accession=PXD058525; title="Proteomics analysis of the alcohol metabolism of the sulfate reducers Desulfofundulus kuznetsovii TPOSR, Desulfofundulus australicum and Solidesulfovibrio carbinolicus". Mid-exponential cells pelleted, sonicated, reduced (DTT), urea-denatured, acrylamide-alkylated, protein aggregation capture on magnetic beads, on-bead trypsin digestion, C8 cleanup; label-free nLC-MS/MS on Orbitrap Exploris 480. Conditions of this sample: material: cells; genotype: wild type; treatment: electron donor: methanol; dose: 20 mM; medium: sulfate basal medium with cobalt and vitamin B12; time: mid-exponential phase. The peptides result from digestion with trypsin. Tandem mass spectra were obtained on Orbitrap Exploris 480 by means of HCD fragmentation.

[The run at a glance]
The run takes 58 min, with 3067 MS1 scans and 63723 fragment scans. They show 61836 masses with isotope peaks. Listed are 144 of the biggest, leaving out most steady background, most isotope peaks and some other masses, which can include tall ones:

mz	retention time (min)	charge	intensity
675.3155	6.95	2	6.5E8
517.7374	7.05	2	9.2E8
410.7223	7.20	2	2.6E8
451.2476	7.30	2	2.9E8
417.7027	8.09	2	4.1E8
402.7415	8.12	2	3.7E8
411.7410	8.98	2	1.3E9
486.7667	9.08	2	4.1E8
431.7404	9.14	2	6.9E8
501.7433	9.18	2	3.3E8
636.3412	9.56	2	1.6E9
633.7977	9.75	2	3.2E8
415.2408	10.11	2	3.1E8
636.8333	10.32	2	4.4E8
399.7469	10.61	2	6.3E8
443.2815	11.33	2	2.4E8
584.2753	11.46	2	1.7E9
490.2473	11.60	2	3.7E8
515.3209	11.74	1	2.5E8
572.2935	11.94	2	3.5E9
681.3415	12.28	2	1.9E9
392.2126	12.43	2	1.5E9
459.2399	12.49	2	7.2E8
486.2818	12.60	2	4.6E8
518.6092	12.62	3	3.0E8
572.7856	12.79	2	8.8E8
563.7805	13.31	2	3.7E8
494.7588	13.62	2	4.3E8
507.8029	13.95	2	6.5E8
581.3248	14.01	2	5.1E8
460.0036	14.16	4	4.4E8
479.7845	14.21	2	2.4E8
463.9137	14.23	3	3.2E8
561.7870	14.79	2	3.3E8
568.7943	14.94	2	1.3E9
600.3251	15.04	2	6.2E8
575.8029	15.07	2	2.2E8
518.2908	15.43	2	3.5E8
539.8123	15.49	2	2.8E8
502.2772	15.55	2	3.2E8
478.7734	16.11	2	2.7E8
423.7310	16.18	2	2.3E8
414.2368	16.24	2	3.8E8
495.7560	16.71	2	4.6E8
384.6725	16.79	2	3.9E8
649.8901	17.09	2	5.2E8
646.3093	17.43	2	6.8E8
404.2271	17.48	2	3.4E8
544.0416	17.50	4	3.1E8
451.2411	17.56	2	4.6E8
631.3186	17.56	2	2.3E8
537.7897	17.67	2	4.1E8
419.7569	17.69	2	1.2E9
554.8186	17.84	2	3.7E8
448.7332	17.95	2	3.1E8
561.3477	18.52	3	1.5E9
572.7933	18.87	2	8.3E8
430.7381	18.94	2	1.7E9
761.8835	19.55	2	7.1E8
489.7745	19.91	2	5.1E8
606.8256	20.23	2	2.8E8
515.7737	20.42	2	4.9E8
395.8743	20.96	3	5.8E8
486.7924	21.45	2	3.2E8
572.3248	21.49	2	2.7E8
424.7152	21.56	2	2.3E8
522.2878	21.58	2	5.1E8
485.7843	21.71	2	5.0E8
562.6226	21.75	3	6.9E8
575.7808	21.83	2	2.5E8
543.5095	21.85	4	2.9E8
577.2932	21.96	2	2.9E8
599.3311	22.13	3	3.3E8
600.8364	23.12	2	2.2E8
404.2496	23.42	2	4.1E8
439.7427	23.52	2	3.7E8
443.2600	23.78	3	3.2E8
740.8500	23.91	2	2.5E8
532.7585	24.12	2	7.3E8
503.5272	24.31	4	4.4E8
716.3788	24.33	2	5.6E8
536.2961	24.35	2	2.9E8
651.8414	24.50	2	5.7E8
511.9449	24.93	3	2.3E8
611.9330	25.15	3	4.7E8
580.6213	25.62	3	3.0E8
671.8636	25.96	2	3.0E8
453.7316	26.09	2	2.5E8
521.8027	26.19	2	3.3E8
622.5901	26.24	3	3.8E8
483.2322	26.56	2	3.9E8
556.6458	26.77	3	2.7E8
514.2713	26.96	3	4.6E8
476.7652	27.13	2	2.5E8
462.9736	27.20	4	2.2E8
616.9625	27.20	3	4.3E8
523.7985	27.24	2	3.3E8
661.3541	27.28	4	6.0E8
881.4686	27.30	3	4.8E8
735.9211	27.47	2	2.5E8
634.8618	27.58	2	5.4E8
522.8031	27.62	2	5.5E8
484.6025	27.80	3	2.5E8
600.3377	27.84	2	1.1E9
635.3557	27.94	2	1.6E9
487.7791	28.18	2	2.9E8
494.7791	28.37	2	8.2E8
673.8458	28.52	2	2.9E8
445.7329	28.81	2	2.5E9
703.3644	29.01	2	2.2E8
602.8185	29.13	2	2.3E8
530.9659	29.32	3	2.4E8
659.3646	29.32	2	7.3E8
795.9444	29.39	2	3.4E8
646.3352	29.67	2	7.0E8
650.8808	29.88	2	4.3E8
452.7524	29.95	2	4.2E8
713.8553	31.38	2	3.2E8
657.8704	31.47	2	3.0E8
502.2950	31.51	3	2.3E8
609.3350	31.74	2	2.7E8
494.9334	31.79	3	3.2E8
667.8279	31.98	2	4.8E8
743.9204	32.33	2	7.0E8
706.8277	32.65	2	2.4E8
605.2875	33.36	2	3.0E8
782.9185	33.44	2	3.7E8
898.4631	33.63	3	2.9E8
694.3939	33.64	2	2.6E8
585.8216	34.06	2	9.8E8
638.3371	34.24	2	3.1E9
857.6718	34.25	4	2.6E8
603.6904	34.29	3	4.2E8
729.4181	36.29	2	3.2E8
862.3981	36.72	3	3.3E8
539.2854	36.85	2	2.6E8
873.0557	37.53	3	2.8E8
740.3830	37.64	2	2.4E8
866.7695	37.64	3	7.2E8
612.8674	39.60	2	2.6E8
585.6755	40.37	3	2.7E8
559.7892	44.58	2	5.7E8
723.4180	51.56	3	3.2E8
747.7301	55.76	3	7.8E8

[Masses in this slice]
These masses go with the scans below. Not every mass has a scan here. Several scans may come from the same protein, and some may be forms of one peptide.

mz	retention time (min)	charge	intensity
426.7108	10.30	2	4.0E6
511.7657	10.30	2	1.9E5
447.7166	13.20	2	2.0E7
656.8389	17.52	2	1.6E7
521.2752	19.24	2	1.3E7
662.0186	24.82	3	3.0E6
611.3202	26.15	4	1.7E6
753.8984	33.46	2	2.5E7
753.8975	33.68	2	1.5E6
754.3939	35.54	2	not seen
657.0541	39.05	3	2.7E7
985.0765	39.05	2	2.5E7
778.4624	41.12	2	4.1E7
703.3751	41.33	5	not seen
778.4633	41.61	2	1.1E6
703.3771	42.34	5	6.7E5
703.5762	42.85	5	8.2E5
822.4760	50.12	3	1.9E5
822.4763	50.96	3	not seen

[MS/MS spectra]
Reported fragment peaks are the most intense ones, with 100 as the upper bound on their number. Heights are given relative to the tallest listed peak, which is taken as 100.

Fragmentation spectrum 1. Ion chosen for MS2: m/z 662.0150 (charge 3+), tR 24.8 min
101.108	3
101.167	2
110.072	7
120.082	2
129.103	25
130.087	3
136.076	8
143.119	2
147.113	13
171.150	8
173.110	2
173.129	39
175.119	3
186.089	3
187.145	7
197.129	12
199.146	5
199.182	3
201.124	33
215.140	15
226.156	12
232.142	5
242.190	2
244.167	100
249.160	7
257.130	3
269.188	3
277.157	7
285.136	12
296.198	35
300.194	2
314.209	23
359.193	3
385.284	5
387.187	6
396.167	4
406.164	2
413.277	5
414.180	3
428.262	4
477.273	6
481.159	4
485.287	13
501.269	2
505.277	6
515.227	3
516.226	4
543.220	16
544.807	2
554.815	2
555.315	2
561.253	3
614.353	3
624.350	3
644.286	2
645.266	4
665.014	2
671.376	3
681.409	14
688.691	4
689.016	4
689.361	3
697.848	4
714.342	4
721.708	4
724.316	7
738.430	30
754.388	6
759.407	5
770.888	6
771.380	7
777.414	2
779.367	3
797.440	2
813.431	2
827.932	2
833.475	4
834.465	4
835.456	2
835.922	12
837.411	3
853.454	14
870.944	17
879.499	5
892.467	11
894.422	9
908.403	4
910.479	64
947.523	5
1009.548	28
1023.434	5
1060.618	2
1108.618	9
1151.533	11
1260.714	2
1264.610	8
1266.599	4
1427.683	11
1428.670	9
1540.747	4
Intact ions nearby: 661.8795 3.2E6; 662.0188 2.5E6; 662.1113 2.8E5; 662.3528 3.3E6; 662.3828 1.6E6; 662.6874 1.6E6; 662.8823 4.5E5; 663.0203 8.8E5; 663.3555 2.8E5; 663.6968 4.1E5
Interpreted peaks: 147.113 y1, 244.167 y2, 359.193 y3, 561.253 y5, 724.316 y6, 837.411 y7, 894.422 y8, 1266.599 y11, 697.848 y12^2, 754.388 y13^2, 835.922 y14^2, 892.467 y15^2, 201.124 b2, 314.209 b3, 477.273 b4, 833.475 b7, 1260.714 b11, 813.431 b14^2, 870.944 b15^2, 129.103 y1-H2O, 130.087 y1-NH3, 226.156 y2-H2O, 296.198 b3-H2O, 173.129 a2, 481.159 YSDD internal, 501.269 KDEK internal, 101.108 imm. K, 136.076 imm. Y
Interpretation: SLIYLKDEKGLYSDDPK
Match confidence: secure, 99%
Protein: Uridine kinase (C3Y92_01190, A0A4P6HHG7, Solidesulfovibrio carbinolicus)
Another precursor seems to contribute: LTVVGDGPVGPVGR (2+), giving 175.119 y1, 215.140 b2, 232.142 y2, 413.277 b4, 428.262 y4, 485.287 y5, 681.409 y7, 738.430 y8, 853.454 y9, 910.479 y10, 1009.548 y11, 1108.618 y12

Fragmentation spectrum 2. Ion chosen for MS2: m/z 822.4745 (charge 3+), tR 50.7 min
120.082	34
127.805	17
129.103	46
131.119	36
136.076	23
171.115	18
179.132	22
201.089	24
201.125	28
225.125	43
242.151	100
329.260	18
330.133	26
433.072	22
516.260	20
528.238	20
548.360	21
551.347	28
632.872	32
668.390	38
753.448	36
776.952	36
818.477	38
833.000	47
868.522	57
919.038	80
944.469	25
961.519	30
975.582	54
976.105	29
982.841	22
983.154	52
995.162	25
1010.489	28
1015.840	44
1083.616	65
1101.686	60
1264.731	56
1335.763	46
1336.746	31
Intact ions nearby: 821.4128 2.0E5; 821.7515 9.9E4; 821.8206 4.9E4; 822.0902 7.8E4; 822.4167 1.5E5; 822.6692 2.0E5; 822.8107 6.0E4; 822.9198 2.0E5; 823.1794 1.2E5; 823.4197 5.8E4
Interpreted peaks: 868.522 y7, 833.000 y14^2, 919.038 y16^2, 975.582 y17^2, 1083.616 y19^2, 201.125 b2, 516.260 b5
Interpretation: ISVSELTALNLDDLIVERPVLR
Match confidence: probable, 90%
Protein: Uridine kinase (C3Y92_01190, A0A4P6HHG7, Solidesulfovibrio carbinolicus)

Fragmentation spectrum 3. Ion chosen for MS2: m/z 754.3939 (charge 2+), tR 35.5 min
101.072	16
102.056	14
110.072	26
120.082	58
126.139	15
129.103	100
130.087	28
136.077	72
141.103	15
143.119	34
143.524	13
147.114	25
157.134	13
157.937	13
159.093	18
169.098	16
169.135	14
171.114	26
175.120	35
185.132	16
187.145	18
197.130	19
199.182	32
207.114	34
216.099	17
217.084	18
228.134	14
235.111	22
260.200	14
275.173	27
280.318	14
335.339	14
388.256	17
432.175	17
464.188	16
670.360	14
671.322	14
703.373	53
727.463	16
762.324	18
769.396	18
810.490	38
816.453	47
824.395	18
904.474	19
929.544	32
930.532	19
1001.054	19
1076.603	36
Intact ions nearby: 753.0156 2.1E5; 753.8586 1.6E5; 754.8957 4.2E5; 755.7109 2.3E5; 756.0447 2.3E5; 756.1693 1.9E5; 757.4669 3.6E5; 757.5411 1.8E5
Interpreted peaks: 147.114 y1, 275.173 y3, 388.256 y4, 703.373 y7, 816.453 y8, 929.544 y9, 1076.603 y10, 217.084 b2, 432.175 b5, 129.103 y1-H2O, 130.087 y1-NH3, 216.099 SGA internal, 102.056 imm. E, 120.082 imm. F
Interpretation: TDSGAFLLAEN(deam)IGAK
Match confidence: probable, 95%
Protein: Uridine kinase (C3Y92_01190, A0A4P6HHG7, Solidesulfovibrio carbinolicus)

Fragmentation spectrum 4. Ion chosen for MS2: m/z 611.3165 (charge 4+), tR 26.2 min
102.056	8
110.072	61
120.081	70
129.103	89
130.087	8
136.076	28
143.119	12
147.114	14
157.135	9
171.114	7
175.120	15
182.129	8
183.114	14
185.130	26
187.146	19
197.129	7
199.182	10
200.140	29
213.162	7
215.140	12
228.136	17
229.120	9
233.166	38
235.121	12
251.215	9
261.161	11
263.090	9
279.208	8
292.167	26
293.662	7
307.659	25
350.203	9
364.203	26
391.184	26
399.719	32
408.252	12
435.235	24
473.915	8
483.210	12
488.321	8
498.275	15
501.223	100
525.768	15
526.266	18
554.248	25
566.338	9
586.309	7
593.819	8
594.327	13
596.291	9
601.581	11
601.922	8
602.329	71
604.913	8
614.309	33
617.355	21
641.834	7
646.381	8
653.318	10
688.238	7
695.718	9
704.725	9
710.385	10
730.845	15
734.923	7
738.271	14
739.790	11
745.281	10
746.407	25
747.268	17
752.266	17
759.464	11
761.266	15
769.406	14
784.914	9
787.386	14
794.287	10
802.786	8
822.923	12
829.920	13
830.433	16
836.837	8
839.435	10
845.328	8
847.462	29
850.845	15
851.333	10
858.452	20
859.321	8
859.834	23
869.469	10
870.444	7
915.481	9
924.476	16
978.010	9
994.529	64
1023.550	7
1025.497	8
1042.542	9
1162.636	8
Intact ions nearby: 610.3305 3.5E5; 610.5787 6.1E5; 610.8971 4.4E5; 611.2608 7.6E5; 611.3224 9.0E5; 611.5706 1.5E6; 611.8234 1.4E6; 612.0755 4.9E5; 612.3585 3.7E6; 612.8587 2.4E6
Interpreted peaks: 263.090 y2, 391.184 y3, 554.248 y4, 653.318 y5, 924.476 y8, 1023.550 y9, 822.923 y15^2, 858.452 y16^2, 235.121 b2, 501.223 b4, 614.309 b5, 307.659 b5^2, 364.203 b6^2, 399.719 b7^2, 869.469 b8, 435.235 b8^2, 641.834 b12^2, 473.915 b13^3, 483.210 b4-H2O, 596.291 b5-H2O, 829.920 b16-H2O^2, 830.433 b16-NH3^2, 586.309 a5, 102.056 imm. E, 110.072 imm. H, 136.076 imm. Y
Interpretation: HPEHILAALNGEHVGTIVYKDE
Match confidence: secure, 99%
Protein: Uridine kinase (C3Y92_01190, A0A4P6HHG7, Solidesulfovibrio carbinolicus)

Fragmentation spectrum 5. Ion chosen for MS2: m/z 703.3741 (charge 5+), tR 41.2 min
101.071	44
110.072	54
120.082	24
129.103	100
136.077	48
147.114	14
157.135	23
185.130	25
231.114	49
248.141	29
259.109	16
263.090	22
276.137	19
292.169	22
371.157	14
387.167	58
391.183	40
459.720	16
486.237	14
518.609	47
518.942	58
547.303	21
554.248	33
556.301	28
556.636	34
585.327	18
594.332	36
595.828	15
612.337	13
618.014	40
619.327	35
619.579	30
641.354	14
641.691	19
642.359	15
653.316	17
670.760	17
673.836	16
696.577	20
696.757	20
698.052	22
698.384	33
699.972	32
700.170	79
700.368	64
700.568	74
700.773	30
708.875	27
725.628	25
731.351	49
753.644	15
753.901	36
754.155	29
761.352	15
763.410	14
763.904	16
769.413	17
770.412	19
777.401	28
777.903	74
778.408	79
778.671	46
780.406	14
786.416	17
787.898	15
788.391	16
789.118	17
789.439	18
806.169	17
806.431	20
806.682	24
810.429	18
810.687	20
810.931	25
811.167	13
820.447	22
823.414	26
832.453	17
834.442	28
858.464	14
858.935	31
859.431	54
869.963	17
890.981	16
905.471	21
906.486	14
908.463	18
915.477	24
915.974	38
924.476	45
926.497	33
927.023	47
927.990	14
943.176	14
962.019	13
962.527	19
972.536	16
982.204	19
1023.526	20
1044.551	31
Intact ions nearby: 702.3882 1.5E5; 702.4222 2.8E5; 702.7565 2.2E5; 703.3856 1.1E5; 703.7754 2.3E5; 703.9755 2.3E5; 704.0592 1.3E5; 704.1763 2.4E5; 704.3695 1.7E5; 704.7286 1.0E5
Against scan 4, the neutral mass is about 1070.60 Da heavier. Recurring here: that scan's y2, y3, y4, y5 and y8.
Interpreted peaks: 263.090 y2, 391.183 y3, 554.248 y4, 653.316 y5, 924.476 y8, 1023.526 y9, 673.836 y12^2, 276.137 b2, 915.477 b8, 786.416 b13^2, 962.527 y18-H2O^2, 259.109 b2-NH3, 387.167 b3-NH3, 486.237 b4-NH3, 595.828 b10-H2O^2, 708.875 b12-H2O^2, 777.401 b13-H2O^2, 777.903 b13-NH3^2, 834.442 b14-NH3^2, 890.981 b15-NH3^2, 926.497 b16-NH3^2, 962.019 b17-NH3^2, 101.071 a1, 248.141 a2, 699.972 precursor-NH3^5, 110.072 imm. H, 120.082 imm. F, 136.077 imm. Y, 700.170 precursor-NH3^5 13C, 700.368 precursor-NH3^5 13C2, 700.568 precursor-NH3^5 13C3, 778.408 b13-NH3^2 13C
Interpretation: QFQVIDALRHPEHILAALNGEHVGTIVYKDE
Match confidence: probable, 90%
Protein: Uridine kinase (C3Y92_01190, A0A4P6HHG7, Solidesulfovibrio carbinolicus)

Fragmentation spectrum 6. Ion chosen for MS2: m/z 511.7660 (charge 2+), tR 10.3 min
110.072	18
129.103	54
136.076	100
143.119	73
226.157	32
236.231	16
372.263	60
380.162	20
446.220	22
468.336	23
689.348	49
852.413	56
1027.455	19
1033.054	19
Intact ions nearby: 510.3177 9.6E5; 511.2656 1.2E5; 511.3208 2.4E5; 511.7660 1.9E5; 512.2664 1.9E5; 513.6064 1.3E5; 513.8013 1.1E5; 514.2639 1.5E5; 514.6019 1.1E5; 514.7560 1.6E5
Interpreted peaks: 372.263 y3, 689.348 y6, 852.413 y7, 129.103 y1-H2O, 143.119 a2, 226.157 PK internal, 136.076 imm. Y
Interpretation: GLYSDDPKK
Match confidence: probable, 85%
Protein: Uridine kinase (C3Y92_01190, A0A4P6HHG7, Solidesulfovibrio carbinolicus)

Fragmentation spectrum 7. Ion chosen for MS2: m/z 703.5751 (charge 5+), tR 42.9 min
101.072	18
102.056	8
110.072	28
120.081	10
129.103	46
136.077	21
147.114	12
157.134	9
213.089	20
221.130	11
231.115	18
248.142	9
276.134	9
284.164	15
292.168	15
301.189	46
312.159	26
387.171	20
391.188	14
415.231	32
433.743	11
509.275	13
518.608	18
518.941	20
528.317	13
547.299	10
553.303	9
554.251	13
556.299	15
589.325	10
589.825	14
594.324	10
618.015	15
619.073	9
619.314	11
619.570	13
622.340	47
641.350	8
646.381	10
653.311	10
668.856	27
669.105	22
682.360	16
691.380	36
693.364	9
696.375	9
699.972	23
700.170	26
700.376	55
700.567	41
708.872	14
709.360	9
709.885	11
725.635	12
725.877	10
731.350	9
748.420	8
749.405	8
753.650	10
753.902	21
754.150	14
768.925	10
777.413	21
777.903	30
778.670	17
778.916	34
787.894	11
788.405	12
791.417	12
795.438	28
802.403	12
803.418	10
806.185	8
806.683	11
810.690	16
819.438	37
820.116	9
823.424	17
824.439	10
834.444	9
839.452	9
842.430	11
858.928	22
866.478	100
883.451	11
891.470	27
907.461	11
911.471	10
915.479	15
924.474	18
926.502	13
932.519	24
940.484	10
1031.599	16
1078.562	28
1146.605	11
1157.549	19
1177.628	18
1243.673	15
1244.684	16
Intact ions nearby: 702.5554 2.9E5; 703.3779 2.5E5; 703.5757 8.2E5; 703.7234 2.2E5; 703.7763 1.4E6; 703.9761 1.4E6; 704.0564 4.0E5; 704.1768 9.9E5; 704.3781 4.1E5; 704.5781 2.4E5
Relative to scan 5, this peptide measures about 1.01 Da heavier. Shared peaks include that scan's b2, b8, y3, y4, y5 and y8.
Interpreted peaks: 391.188 y3, 554.251 y4, 653.311 y5, 924.474 y8, 731.350 y13^2, 787.894 y14^2, 858.928 y16^2, 276.134 b2, 802.403 b7, 915.479 b8, 1177.628 b21^2, 387.171 b3-NH3, 708.872 b12-H2O^2, 709.360 b12-NH3^2, 777.413 b13-H2O^2, 777.903 b13-NH3^2, 834.444 b14-NH3^2, 926.502 b16-NH3^2, 101.072 a1, 248.142 a2, 699.972 precursor-H2O^5, 700.170 precursor-NH3^5, 102.056 imm. E, 110.072 imm. H, 120.081 imm. F, 136.077 imm. Y, 700.376 precursor-NH3^5 13C
Interpretation: QFQVIDALRHPEHILAALN(deam)GEHVGTIVYKDE
Match confidence: probable, 85%
Protein: Uridine kinase (C3Y92_01190, A0A4P6HHG7, Solidesulfovibrio carbinolicus)

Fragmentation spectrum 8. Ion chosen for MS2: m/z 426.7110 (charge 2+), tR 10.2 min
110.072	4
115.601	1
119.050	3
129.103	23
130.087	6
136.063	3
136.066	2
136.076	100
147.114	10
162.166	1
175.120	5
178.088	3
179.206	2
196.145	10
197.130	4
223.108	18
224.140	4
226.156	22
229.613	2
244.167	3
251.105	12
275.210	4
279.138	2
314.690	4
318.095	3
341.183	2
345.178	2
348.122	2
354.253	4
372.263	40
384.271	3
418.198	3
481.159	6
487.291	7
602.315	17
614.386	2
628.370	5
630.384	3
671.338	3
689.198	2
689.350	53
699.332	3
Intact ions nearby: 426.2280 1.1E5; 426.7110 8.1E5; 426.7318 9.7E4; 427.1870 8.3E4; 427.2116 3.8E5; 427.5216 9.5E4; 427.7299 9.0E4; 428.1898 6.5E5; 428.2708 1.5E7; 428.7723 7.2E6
Interpreted peaks: 147.114 y1, 275.210 y2, 372.263 y3, 487.291 y4, 602.315 y5, 689.350 y6, 345.178 y6^2, 251.105 b2, 481.159 b4, 129.103 y1-H2O, 130.087 y1-NH3, 354.253 y3-H2O, 671.338 y6-H2O, 348.122 b3-H2O, 223.108 a2, 418.198 precursor-NH3^2, 226.156 PK internal, 318.095 SDD internal, 341.183 DPK internal, 136.076 imm. Y
Interpretation: YSDDPKK
Match confidence: secure, 99%
Protein: Uridine kinase (C3Y92_01190, A0A4P6HHG7, Solidesulfovibrio carbinolicus)

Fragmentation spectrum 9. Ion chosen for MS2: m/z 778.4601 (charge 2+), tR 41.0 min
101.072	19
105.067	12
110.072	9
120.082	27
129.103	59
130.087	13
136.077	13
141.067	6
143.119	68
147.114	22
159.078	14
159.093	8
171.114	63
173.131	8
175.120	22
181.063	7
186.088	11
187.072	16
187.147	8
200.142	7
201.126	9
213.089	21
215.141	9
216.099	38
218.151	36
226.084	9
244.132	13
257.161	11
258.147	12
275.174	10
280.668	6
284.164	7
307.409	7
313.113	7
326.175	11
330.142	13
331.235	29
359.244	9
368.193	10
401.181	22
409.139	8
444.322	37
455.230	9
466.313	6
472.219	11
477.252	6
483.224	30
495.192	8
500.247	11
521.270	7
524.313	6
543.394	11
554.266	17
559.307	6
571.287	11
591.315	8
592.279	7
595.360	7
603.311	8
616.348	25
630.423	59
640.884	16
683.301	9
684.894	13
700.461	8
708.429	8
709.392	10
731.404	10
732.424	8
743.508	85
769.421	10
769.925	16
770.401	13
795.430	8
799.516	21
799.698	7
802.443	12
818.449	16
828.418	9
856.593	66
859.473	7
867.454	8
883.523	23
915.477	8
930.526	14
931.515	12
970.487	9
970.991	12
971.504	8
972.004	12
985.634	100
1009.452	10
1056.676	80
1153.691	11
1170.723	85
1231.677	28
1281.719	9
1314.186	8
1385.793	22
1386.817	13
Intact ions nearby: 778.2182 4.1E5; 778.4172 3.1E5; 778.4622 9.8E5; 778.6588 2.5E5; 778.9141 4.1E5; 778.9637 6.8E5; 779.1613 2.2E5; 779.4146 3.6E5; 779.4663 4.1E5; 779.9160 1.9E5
Interpreted peaks: 147.114 y1, 218.151 y2, 331.235 y3, 444.322 y4, 543.394 y5, 630.423 y6, 743.508 y7, 856.593 y8, 985.634 y9, 1056.676 y10, 1170.723 y11, 1385.793 y13, 171.114 b2, 258.147 b3, 500.247 b5, 571.287 b6, 129.103 y1-H2O, 130.087 y1-NH3, 200.142 y2-H2O, 201.126 y2-NH3, 1153.691 y11-NH3, 640.884 y12-H2O^2, 684.894 y13-NH3^2, 368.193 b4-H2O, 483.224 b5-NH3, 554.266 b6-NH3, 683.301 b7-NH3, 143.119 a2, 141.067 AS-H2O internal, 159.078 AS internal, 186.088 NA internal, 216.099 SQ internal, 330.142 SQN internal, 401.181 ASQN internal, 101.072 imm. Q
Interpretation: VASQNAEILSVLLAK
Match confidence: secure, 99%
Protein: Uridine kinase (C3Y92_01190, A0A4P6HHG7, Solidesulfovibrio carbinolicus)

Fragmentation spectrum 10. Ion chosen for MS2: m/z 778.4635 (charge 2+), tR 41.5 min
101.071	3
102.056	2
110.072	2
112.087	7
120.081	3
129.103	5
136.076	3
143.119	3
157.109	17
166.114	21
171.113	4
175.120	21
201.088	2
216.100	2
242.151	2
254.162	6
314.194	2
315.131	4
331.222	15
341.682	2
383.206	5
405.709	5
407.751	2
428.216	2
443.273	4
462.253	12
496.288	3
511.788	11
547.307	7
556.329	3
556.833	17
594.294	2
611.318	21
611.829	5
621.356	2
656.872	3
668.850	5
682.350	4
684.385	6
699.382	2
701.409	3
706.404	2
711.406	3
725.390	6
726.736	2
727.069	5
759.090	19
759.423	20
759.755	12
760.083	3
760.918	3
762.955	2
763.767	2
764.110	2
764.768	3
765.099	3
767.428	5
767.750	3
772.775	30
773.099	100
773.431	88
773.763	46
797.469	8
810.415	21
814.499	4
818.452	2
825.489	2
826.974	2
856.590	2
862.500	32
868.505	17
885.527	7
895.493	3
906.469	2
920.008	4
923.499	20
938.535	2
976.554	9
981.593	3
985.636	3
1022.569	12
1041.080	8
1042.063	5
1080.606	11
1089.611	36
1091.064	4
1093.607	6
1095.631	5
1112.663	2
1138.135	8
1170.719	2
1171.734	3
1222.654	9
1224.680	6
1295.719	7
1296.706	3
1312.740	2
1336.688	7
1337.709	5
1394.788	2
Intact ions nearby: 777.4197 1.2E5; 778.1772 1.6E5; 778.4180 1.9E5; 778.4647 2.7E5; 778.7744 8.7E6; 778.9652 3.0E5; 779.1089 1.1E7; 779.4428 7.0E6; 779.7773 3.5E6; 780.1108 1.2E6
The same precursor as scan 9. Shared peaks include scan 9's b2, y8, y9 and y11.
Interpreted peaks: 856.590 y8, 985.636 y9, 1170.719 y11, 171.113 b2, 129.103 y1-H2O, 684.385 y13-H2O^2, 143.119 a2, 101.071 imm. Q, 102.056 imm. E
Interpretation: VASQNAEILSVLLAK
Match confidence: probable, 90%
Protein: Uridine kinase (C3Y92_01190, A0A4P6HHG7, Solidesulfovibrio carbinolicus)
Another precursor seems to contribute: RPEIDAQLVAENIALQLERR (3+), giving 175.120 y1, 254.162 b2, 331.222 y2, 383.206 b3, 496.288 b4, 611.318 b5, 682.350 b6, 701.409 y5, 810.415 b7, 885.527 y7, 923.499 b8, 1022.569 b9, 1093.607 b10, 1312.740 y11, 1336.688 b12

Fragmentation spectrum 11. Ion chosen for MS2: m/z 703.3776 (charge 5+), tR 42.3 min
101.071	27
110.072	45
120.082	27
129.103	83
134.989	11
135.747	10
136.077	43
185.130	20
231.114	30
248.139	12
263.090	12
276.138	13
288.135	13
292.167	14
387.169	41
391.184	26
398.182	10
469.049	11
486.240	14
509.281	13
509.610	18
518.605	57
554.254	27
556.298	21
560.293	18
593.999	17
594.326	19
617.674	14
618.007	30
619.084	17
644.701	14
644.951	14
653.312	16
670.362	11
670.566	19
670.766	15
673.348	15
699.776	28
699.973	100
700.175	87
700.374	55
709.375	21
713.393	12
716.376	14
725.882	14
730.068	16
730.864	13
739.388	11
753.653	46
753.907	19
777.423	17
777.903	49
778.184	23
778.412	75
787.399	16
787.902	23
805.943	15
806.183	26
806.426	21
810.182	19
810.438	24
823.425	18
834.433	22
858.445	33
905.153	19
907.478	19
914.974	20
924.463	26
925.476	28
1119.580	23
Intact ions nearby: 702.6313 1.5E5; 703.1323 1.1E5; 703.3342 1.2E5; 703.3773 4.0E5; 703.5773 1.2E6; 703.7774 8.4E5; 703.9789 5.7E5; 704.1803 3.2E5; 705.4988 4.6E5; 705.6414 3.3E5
The same precursor as scan 5. Recurring here: scan 5's b2, y2, y3, y4, y5 and y8.
Interpreted peaks: 263.090 y2, 391.184 y3, 554.254 y4, 653.312 y5, 924.463 y8, 730.864 y13^2, 787.399 y14^2, 858.445 y16^2, 914.974 y17^2, 276.138 b2, 387.169 b3-NH3, 486.240 b4-NH3, 709.375 b12-NH3^2, 777.903 b13-NH3^2, 834.433 b14-NH3^2, 101.071 a1, 248.139 a2, 699.776 precursor-H2O^5, 699.973 precursor-NH3^5, 110.072 imm. H, 120.082 imm. F, 136.077 imm. Y, 700.175 precursor-NH3^5 13C, 700.374 precursor-NH3^5 13C2, 787.902 y14^2 13C
Interpretation: QFQVIDALRHPEHILAALNGEHVGTIVYKDE
Match confidence: probable, 90%
Protein: Uridine kinase (C3Y92_01190, A0A4P6HHG7, Solidesulfovibrio carbinolicus)

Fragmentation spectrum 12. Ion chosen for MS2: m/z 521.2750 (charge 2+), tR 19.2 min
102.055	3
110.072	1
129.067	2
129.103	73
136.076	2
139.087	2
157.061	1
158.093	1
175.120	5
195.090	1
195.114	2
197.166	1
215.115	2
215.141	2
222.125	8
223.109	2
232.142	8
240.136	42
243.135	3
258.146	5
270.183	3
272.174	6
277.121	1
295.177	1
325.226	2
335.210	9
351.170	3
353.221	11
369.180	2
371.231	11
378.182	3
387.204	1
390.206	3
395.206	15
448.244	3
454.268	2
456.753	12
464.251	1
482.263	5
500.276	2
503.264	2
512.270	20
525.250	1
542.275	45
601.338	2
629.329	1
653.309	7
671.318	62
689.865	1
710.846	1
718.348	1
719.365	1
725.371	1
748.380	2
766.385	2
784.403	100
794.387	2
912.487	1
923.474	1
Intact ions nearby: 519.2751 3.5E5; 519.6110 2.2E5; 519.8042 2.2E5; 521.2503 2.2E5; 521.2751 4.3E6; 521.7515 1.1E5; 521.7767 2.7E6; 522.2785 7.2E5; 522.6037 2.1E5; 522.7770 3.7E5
Interpreted peaks: 175.120 y1, 232.142 y2, 395.206 y3, 542.275 y4, 671.318 y5, 784.403 y6, 456.753 y7^2, 258.146 b2, 371.231 b3, 500.276 b4, 158.093 y1-NH3, 215.115 y2-NH3, 378.182 y3-NH3, 525.250 y4-NH3, 653.309 y5-H2O, 448.244 y7-NH3^2, 240.136 b2-H2O, 353.221 b3-H2O, 482.263 b4-H2O, 629.329 b5-H2O, 102.055 a1, 512.270 precursor-H2O^2, 215.141 LE-CO internal, 243.135 LE internal, 277.121 EF internal, 390.206 LEF internal, 136.076 imm. Y
Interpretation: EKLEFYGR
Match confidence: secure, 99%
Protein: Uridine kinase (C3Y92_01190, A0A4P6HHG7, Solidesulfovibrio carbinolicus)

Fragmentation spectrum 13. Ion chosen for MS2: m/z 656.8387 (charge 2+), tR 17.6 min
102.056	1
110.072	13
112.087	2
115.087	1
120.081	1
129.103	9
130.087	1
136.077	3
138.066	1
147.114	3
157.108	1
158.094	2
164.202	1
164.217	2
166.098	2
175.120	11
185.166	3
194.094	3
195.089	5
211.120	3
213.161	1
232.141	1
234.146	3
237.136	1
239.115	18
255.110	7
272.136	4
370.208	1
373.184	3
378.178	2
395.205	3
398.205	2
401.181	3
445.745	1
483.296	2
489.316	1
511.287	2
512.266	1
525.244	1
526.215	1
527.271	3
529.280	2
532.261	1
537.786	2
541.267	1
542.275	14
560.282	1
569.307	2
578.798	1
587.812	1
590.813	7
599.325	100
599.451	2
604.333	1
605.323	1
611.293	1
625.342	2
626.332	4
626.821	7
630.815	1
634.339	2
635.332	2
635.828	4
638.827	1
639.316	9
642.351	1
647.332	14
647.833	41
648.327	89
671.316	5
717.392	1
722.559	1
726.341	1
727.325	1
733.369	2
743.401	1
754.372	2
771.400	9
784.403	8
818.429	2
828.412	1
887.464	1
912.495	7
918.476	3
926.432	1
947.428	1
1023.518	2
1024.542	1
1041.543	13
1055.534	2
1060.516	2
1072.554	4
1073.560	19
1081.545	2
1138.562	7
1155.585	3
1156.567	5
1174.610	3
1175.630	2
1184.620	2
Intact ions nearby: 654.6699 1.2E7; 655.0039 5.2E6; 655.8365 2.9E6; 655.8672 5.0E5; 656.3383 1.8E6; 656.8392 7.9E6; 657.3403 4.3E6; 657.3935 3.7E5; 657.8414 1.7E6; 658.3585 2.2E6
Against scan 12, this peptide measures about 271.13 Da heavier. Shared peaks include scan 12's y1, y2, y3, y4, y5 and y6. Moved by the same mass: scan 12's b2 to 529.280 (b4 here), b3 to 642.351 (b5 here), b4 to 771.400 (b6 here).
Interpreted peaks: 175.120 y1, 232.141 y2, 395.205 y3, 542.275 y4, 671.316 y5, 784.403 y6, 912.495 y7, 1041.543 y8, 599.325 y9^2, 272.136 b2, 401.181 b3, 529.280 b4, 642.351 b5, 771.400 b6, 918.476 b7, 1081.545 b8, 541.267 b8^2, 1138.562 b9, 157.108 y1-H2O, 158.094 y1-NH3, 378.178 y3-NH3, 525.244 y4-NH3, 1023.518 y8-H2O, 512.266 y8-H2O^2, 590.813 y9-NH3^2, 255.110 b2-NH3, 625.342 b5-NH3, 754.372 b6-NH3, 532.261 b8-H2O^2, 373.184 a3, 647.833 precursor-H2O^2, 648.327 precursor-NH3^2, 102.056 imm. E, 112.087 imm. R-NH3, 120.081 imm. F, 136.077 imm. Y
Interpretation: DREKLEFYGR
Match confidence: secure, 99%
Protein: Uridine kinase (C3Y92_01190, A0A4P6HHG7, Solidesulfovibrio carbinolicus)

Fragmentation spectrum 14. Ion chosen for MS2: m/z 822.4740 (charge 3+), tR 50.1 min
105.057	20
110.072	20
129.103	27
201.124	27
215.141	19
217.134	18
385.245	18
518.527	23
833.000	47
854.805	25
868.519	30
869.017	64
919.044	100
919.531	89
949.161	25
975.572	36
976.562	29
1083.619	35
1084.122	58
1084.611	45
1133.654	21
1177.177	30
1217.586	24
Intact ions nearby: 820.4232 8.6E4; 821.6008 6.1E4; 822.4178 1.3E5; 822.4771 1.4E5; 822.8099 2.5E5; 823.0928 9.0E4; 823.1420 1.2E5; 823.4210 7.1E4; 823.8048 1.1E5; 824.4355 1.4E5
The same precursor as scan 2. The peaks in common include scan 2's b2, y7, y14^2, y16^2, y17^2 and y19^2.
Interpreted peaks: 385.245 y6^2, 868.519 y7, 833.000 y14^2, 919.044 y16^2, 975.572 y17^2, 1083.619 y19^2, 201.124 b2, 1084.122 y19^2 13C
Interpretation: ISVSELTALNLDDLIVERPVLR
Match confidence: probable, 90%
Protein: Uridine kinase (C3Y92_01190, A0A4P6HHG7, Solidesulfovibrio carbinolicus)

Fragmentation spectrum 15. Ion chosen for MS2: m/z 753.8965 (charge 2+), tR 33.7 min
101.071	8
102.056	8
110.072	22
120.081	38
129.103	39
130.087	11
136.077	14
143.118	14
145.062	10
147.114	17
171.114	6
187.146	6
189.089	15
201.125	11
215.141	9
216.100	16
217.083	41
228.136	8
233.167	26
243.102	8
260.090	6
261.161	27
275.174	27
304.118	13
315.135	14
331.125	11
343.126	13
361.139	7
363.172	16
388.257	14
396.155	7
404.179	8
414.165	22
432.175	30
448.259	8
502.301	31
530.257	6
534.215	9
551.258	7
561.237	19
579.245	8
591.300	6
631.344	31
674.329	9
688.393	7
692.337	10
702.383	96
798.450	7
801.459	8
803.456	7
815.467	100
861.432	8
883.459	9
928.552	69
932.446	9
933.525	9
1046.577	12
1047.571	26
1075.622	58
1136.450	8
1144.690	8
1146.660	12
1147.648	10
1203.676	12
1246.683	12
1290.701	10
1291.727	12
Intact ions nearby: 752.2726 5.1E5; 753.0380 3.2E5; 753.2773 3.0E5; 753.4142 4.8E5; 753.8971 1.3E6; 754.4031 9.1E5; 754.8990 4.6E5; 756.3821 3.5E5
Compared with scan 3, the neutral mass is about 0.99 Da lighter. Shared peaks include scan 3's b2, b5, y1, y3 and y4. Shifted by that mass: that scan's y7 to 702.383, y8 to 815.467, y9 to 928.552, y10 to 1075.622.
Interpreted peaks: 147.114 y1, 275.174 y3, 388.257 y4, 502.301 y5, 631.344 y6, 702.383 y7, 815.467 y8, 928.552 y9, 1075.622 y10, 1146.660 y11, 1203.676 y12, 217.083 b2, 304.118 b3, 361.139 b4, 432.175 b5, 579.245 b6, 129.103 y1-H2O, 130.087 y1-NH3, 201.125 y2-NH3, 343.126 b4-H2O, 414.165 b5-H2O, 561.237 b6-H2O, 189.089 a2, 404.179 a5, 143.118 IG-CO internal, 145.062 SG internal, 171.114 IG internal, 216.100 SGA internal, 228.136 NI internal, 233.167 FL-CO internal, 260.090 DSG internal, 261.161 FL internal, 331.125 DSGA internal, 363.172 SGAF internal, 102.056 imm. E, 120.081 imm. F
Interpretation: TDSGAFLLAENIGAK
Match confidence: secure, 99%
Protein: Uridine kinase (C3Y92_01190, A0A4P6HHG7, Solidesulfovibrio carbinolicus)

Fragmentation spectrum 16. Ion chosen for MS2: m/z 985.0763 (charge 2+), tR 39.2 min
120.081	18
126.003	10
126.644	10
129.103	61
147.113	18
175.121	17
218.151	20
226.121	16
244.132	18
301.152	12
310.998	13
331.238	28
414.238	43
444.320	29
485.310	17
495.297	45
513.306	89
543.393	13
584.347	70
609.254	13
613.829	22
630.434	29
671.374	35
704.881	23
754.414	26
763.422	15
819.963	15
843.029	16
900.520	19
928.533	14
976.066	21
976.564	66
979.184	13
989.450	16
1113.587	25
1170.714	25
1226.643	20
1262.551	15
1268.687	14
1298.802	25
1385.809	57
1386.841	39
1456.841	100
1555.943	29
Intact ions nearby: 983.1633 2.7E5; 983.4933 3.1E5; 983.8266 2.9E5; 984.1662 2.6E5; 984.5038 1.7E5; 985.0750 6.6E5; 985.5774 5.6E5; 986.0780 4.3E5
Against scan 9, the neutral mass is about 413.23 Da heavier. Shared peaks include that scan's y1, y2, y3, y4, y5, y11 and y13. Shifted by that mass: that scan's b2 to 584.347 (b6 here), b3 to 671.374 (b7 here).
Interpreted peaks: 147.113 y1, 218.151 y2, 331.238 y3, 444.320 y4, 543.393 y5, 1170.714 y11, 1385.809 y13, 1456.841 y14, 928.533 y18^2, 414.238 b4, 513.306 b5, 584.347 b6, 671.374 b7, 1226.643 b12, 613.829 b12^2, 763.422 b15^2, 819.963 b16^2, 129.103 y1-H2O, 495.297 b5-H2O, 704.881 b14-H2O^2, 754.414 b15-H2O^2, 485.310 a5, 976.066 precursor-H2O^2, 976.564 precursor-NH3^2, 244.132 DK internal, 301.152 GDK internal
Interpretation: LGDKVASQNAEILSVLLAK
Match confidence: secure, 99%
Protein: Uridine kinase (C3Y92_01190, A0A4P6HHG7, Solidesulfovibrio carbinolicus)

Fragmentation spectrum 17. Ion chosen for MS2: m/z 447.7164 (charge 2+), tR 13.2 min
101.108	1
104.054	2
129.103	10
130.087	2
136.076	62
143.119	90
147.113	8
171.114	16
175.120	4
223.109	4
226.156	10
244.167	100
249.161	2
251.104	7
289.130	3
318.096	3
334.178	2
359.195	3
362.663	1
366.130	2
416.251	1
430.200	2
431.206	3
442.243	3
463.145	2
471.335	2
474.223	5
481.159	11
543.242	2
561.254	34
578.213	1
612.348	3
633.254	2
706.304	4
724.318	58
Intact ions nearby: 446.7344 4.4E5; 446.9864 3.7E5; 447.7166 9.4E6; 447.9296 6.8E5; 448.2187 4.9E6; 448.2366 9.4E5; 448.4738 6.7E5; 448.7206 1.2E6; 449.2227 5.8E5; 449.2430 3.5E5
Against scan 6, the neutral mass is about 128.10 Da lighter. Shifted by that mass: scan 6's y3 to 244.167 (y2 here), y6 to 561.254 (y5 here), y7 to 724.318 (y6 here).
Interpreted peaks: 147.113 y1, 244.167 y2, 359.195 y3, 474.223 y4, 561.254 y5, 724.318 y6, 362.663 y6^2, 171.114 b2, 334.178 b3, 129.103 y1-H2O, 130.087 y1-NH3, 226.156 y2-H2O, 543.242 y5-H2O, 706.304 y6-H2O, 633.254 b6-H2O, 143.119 a2, 223.109 YS-CO internal, 251.104 YS internal, 318.096 SDD internal, 366.130 YSD internal, 481.159 YSDD internal, 101.108 imm. K, 136.076 imm. Y
Interpretation: GLYSDDPK
Match confidence: secure, 99%
Protein: Uridine kinase (C3Y92_01190, A0A4P6HHG7, Solidesulfovibrio carbinolicus)

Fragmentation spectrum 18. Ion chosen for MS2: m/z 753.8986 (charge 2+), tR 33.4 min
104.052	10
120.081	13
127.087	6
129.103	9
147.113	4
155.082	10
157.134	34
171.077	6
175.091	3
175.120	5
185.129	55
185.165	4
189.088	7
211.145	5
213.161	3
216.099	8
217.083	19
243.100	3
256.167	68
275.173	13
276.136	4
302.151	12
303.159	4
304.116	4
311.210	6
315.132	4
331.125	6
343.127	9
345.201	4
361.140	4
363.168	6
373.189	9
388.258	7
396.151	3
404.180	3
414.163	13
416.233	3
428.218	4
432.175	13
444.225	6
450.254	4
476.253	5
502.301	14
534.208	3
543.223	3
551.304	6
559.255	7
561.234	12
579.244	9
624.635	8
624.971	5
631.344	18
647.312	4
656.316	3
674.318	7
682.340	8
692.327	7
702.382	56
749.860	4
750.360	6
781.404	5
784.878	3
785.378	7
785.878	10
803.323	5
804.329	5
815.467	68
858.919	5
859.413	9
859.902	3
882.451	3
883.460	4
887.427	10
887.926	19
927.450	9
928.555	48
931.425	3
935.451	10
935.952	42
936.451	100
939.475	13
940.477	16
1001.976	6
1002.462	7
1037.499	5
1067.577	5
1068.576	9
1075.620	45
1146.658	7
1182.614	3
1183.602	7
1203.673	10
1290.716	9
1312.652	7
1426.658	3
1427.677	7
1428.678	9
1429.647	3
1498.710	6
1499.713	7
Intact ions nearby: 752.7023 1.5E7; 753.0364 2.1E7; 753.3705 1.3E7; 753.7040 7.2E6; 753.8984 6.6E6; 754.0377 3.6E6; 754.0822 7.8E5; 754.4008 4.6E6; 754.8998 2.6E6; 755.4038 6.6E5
Same precursor as scan 15 and at about the same time. The peaks in common include that scan's y5, y6, y7, y8, y9, y10, y11 and y12.
Interpreted peaks: 147.113 y1, 275.173 y3, 388.258 y4, 502.301 y5, 631.344 y6, 702.382 y7, 815.467 y8, 928.555 y9, 1075.620 y10, 1146.658 y11, 1203.673 y12, 1290.716 y13, 217.083 b2, 304.116 b3, 361.140 b4, 432.175 b5, 579.244 b6, 692.327 b7, 129.103 y1-H2O, 343.127 b4-H2O, 414.163 b5-H2O, 561.234 b6-H2O, 674.318 b7-H2O, 189.088 a2, 404.180 a5, 216.099 SGA internal, 276.136 GAF internal, 315.132 AEN internal, 331.125 DSGA internal, 363.168 SGAF internal, 428.218 LAEN internal, 120.081 imm. F
Interpretation: TDSGAFLLAENIGAK
Match confidence: secure, 99%
Protein: Uridine kinase (C3Y92_01190, A0A4P6HHG7, Solidesulfovibrio carbinolicus)
Another precursor seems to contribute: ALAMPGFAADEDKGTVMTGFAR (3+), giving 175.120 y1, 185.129 b2, 256.167 b3, 682.340 y6, 781.404 y7, 882.451 y8, 939.475 y9, 1067.577 y10

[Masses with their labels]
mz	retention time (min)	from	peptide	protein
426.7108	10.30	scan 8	YSDDPKK	Uridine kinase (A0A4P6HHG7)
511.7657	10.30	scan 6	GLYSDDPKK	Uridine kinase (A0A4P6HHG7)
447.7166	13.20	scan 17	GLYSDDPK	Uridine kinase (A0A4P6HHG7)
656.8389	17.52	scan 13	DREKLEFYGR	Uridine kinase (A0A4P6HHG7)
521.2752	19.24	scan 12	EKLEFYGR	Uridine kinase (A0A4P6HHG7)
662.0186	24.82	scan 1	SLIYLKDEKGLYSDDPK	Uridine kinase (A0A4P6HHG7)
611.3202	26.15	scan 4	HPEHILAALNGEHVGTIVYKDE	Uridine kinase (A0A4P6HHG7)
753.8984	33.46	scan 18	TDSGAFLLAENIGAK	Uridine kinase (A0A4P6HHG7)
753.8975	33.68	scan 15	TDSGAFLLAENIGAK	Uridine kinase (A0A4P6HHG7)
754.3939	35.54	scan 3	TDSGAFLLAEN(deam)IGAK	Uridine kinase (A0A4P6HHG7)
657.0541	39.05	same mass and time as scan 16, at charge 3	LGDKVASQNAEILSVLLAK	Uridine kinase (A0A4P6HHG7)
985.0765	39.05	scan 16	LGDKVASQNAEILSVLLAK	Uridine kinase (A0A4P6HHG7)
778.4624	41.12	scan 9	VASQNAEILSVLLAK	Uridine kinase (A0A4P6HHG7)
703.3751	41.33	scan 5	QFQVIDALRHPEHILAALNGEHVGTIVYKDE	Uridine kinase (A0A4P6HHG7)
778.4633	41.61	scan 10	VASQNAEILSVLLAK	Uridine kinase (A0A4P6HHG7)
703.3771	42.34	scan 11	QFQVIDALRHPEHILAALNGEHVGTIVYKDE	Uridine kinase (A0A4P6HHG7)
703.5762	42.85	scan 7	QFQVIDALRHPEHILAALN(deam)GEHVGTIVYKDE	Uridine kinase (A0A4P6HHG7)
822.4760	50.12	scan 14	ISVSELTALNLDDLIVERPVLR	Uridine kinase (A0A4P6HHG7)
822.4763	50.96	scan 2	ISVSELTALNLDDLIVERPVLR	Uridine kinase (A0A4P6HHG7)

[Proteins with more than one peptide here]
- Scans 1, 2, 3, 4, 5, 6, 7, 8, 9, 10, 11, 12, 13, 14, 15, 16, 17 and 18: 12 peptides of Uridine kinase (C3Y92_01190, A0A4P6HHG7, Solidesulfovibrio carbinolicus). These scans cover residues 110-128, 178-210, 213-244 and 254-284 of its 284 residues.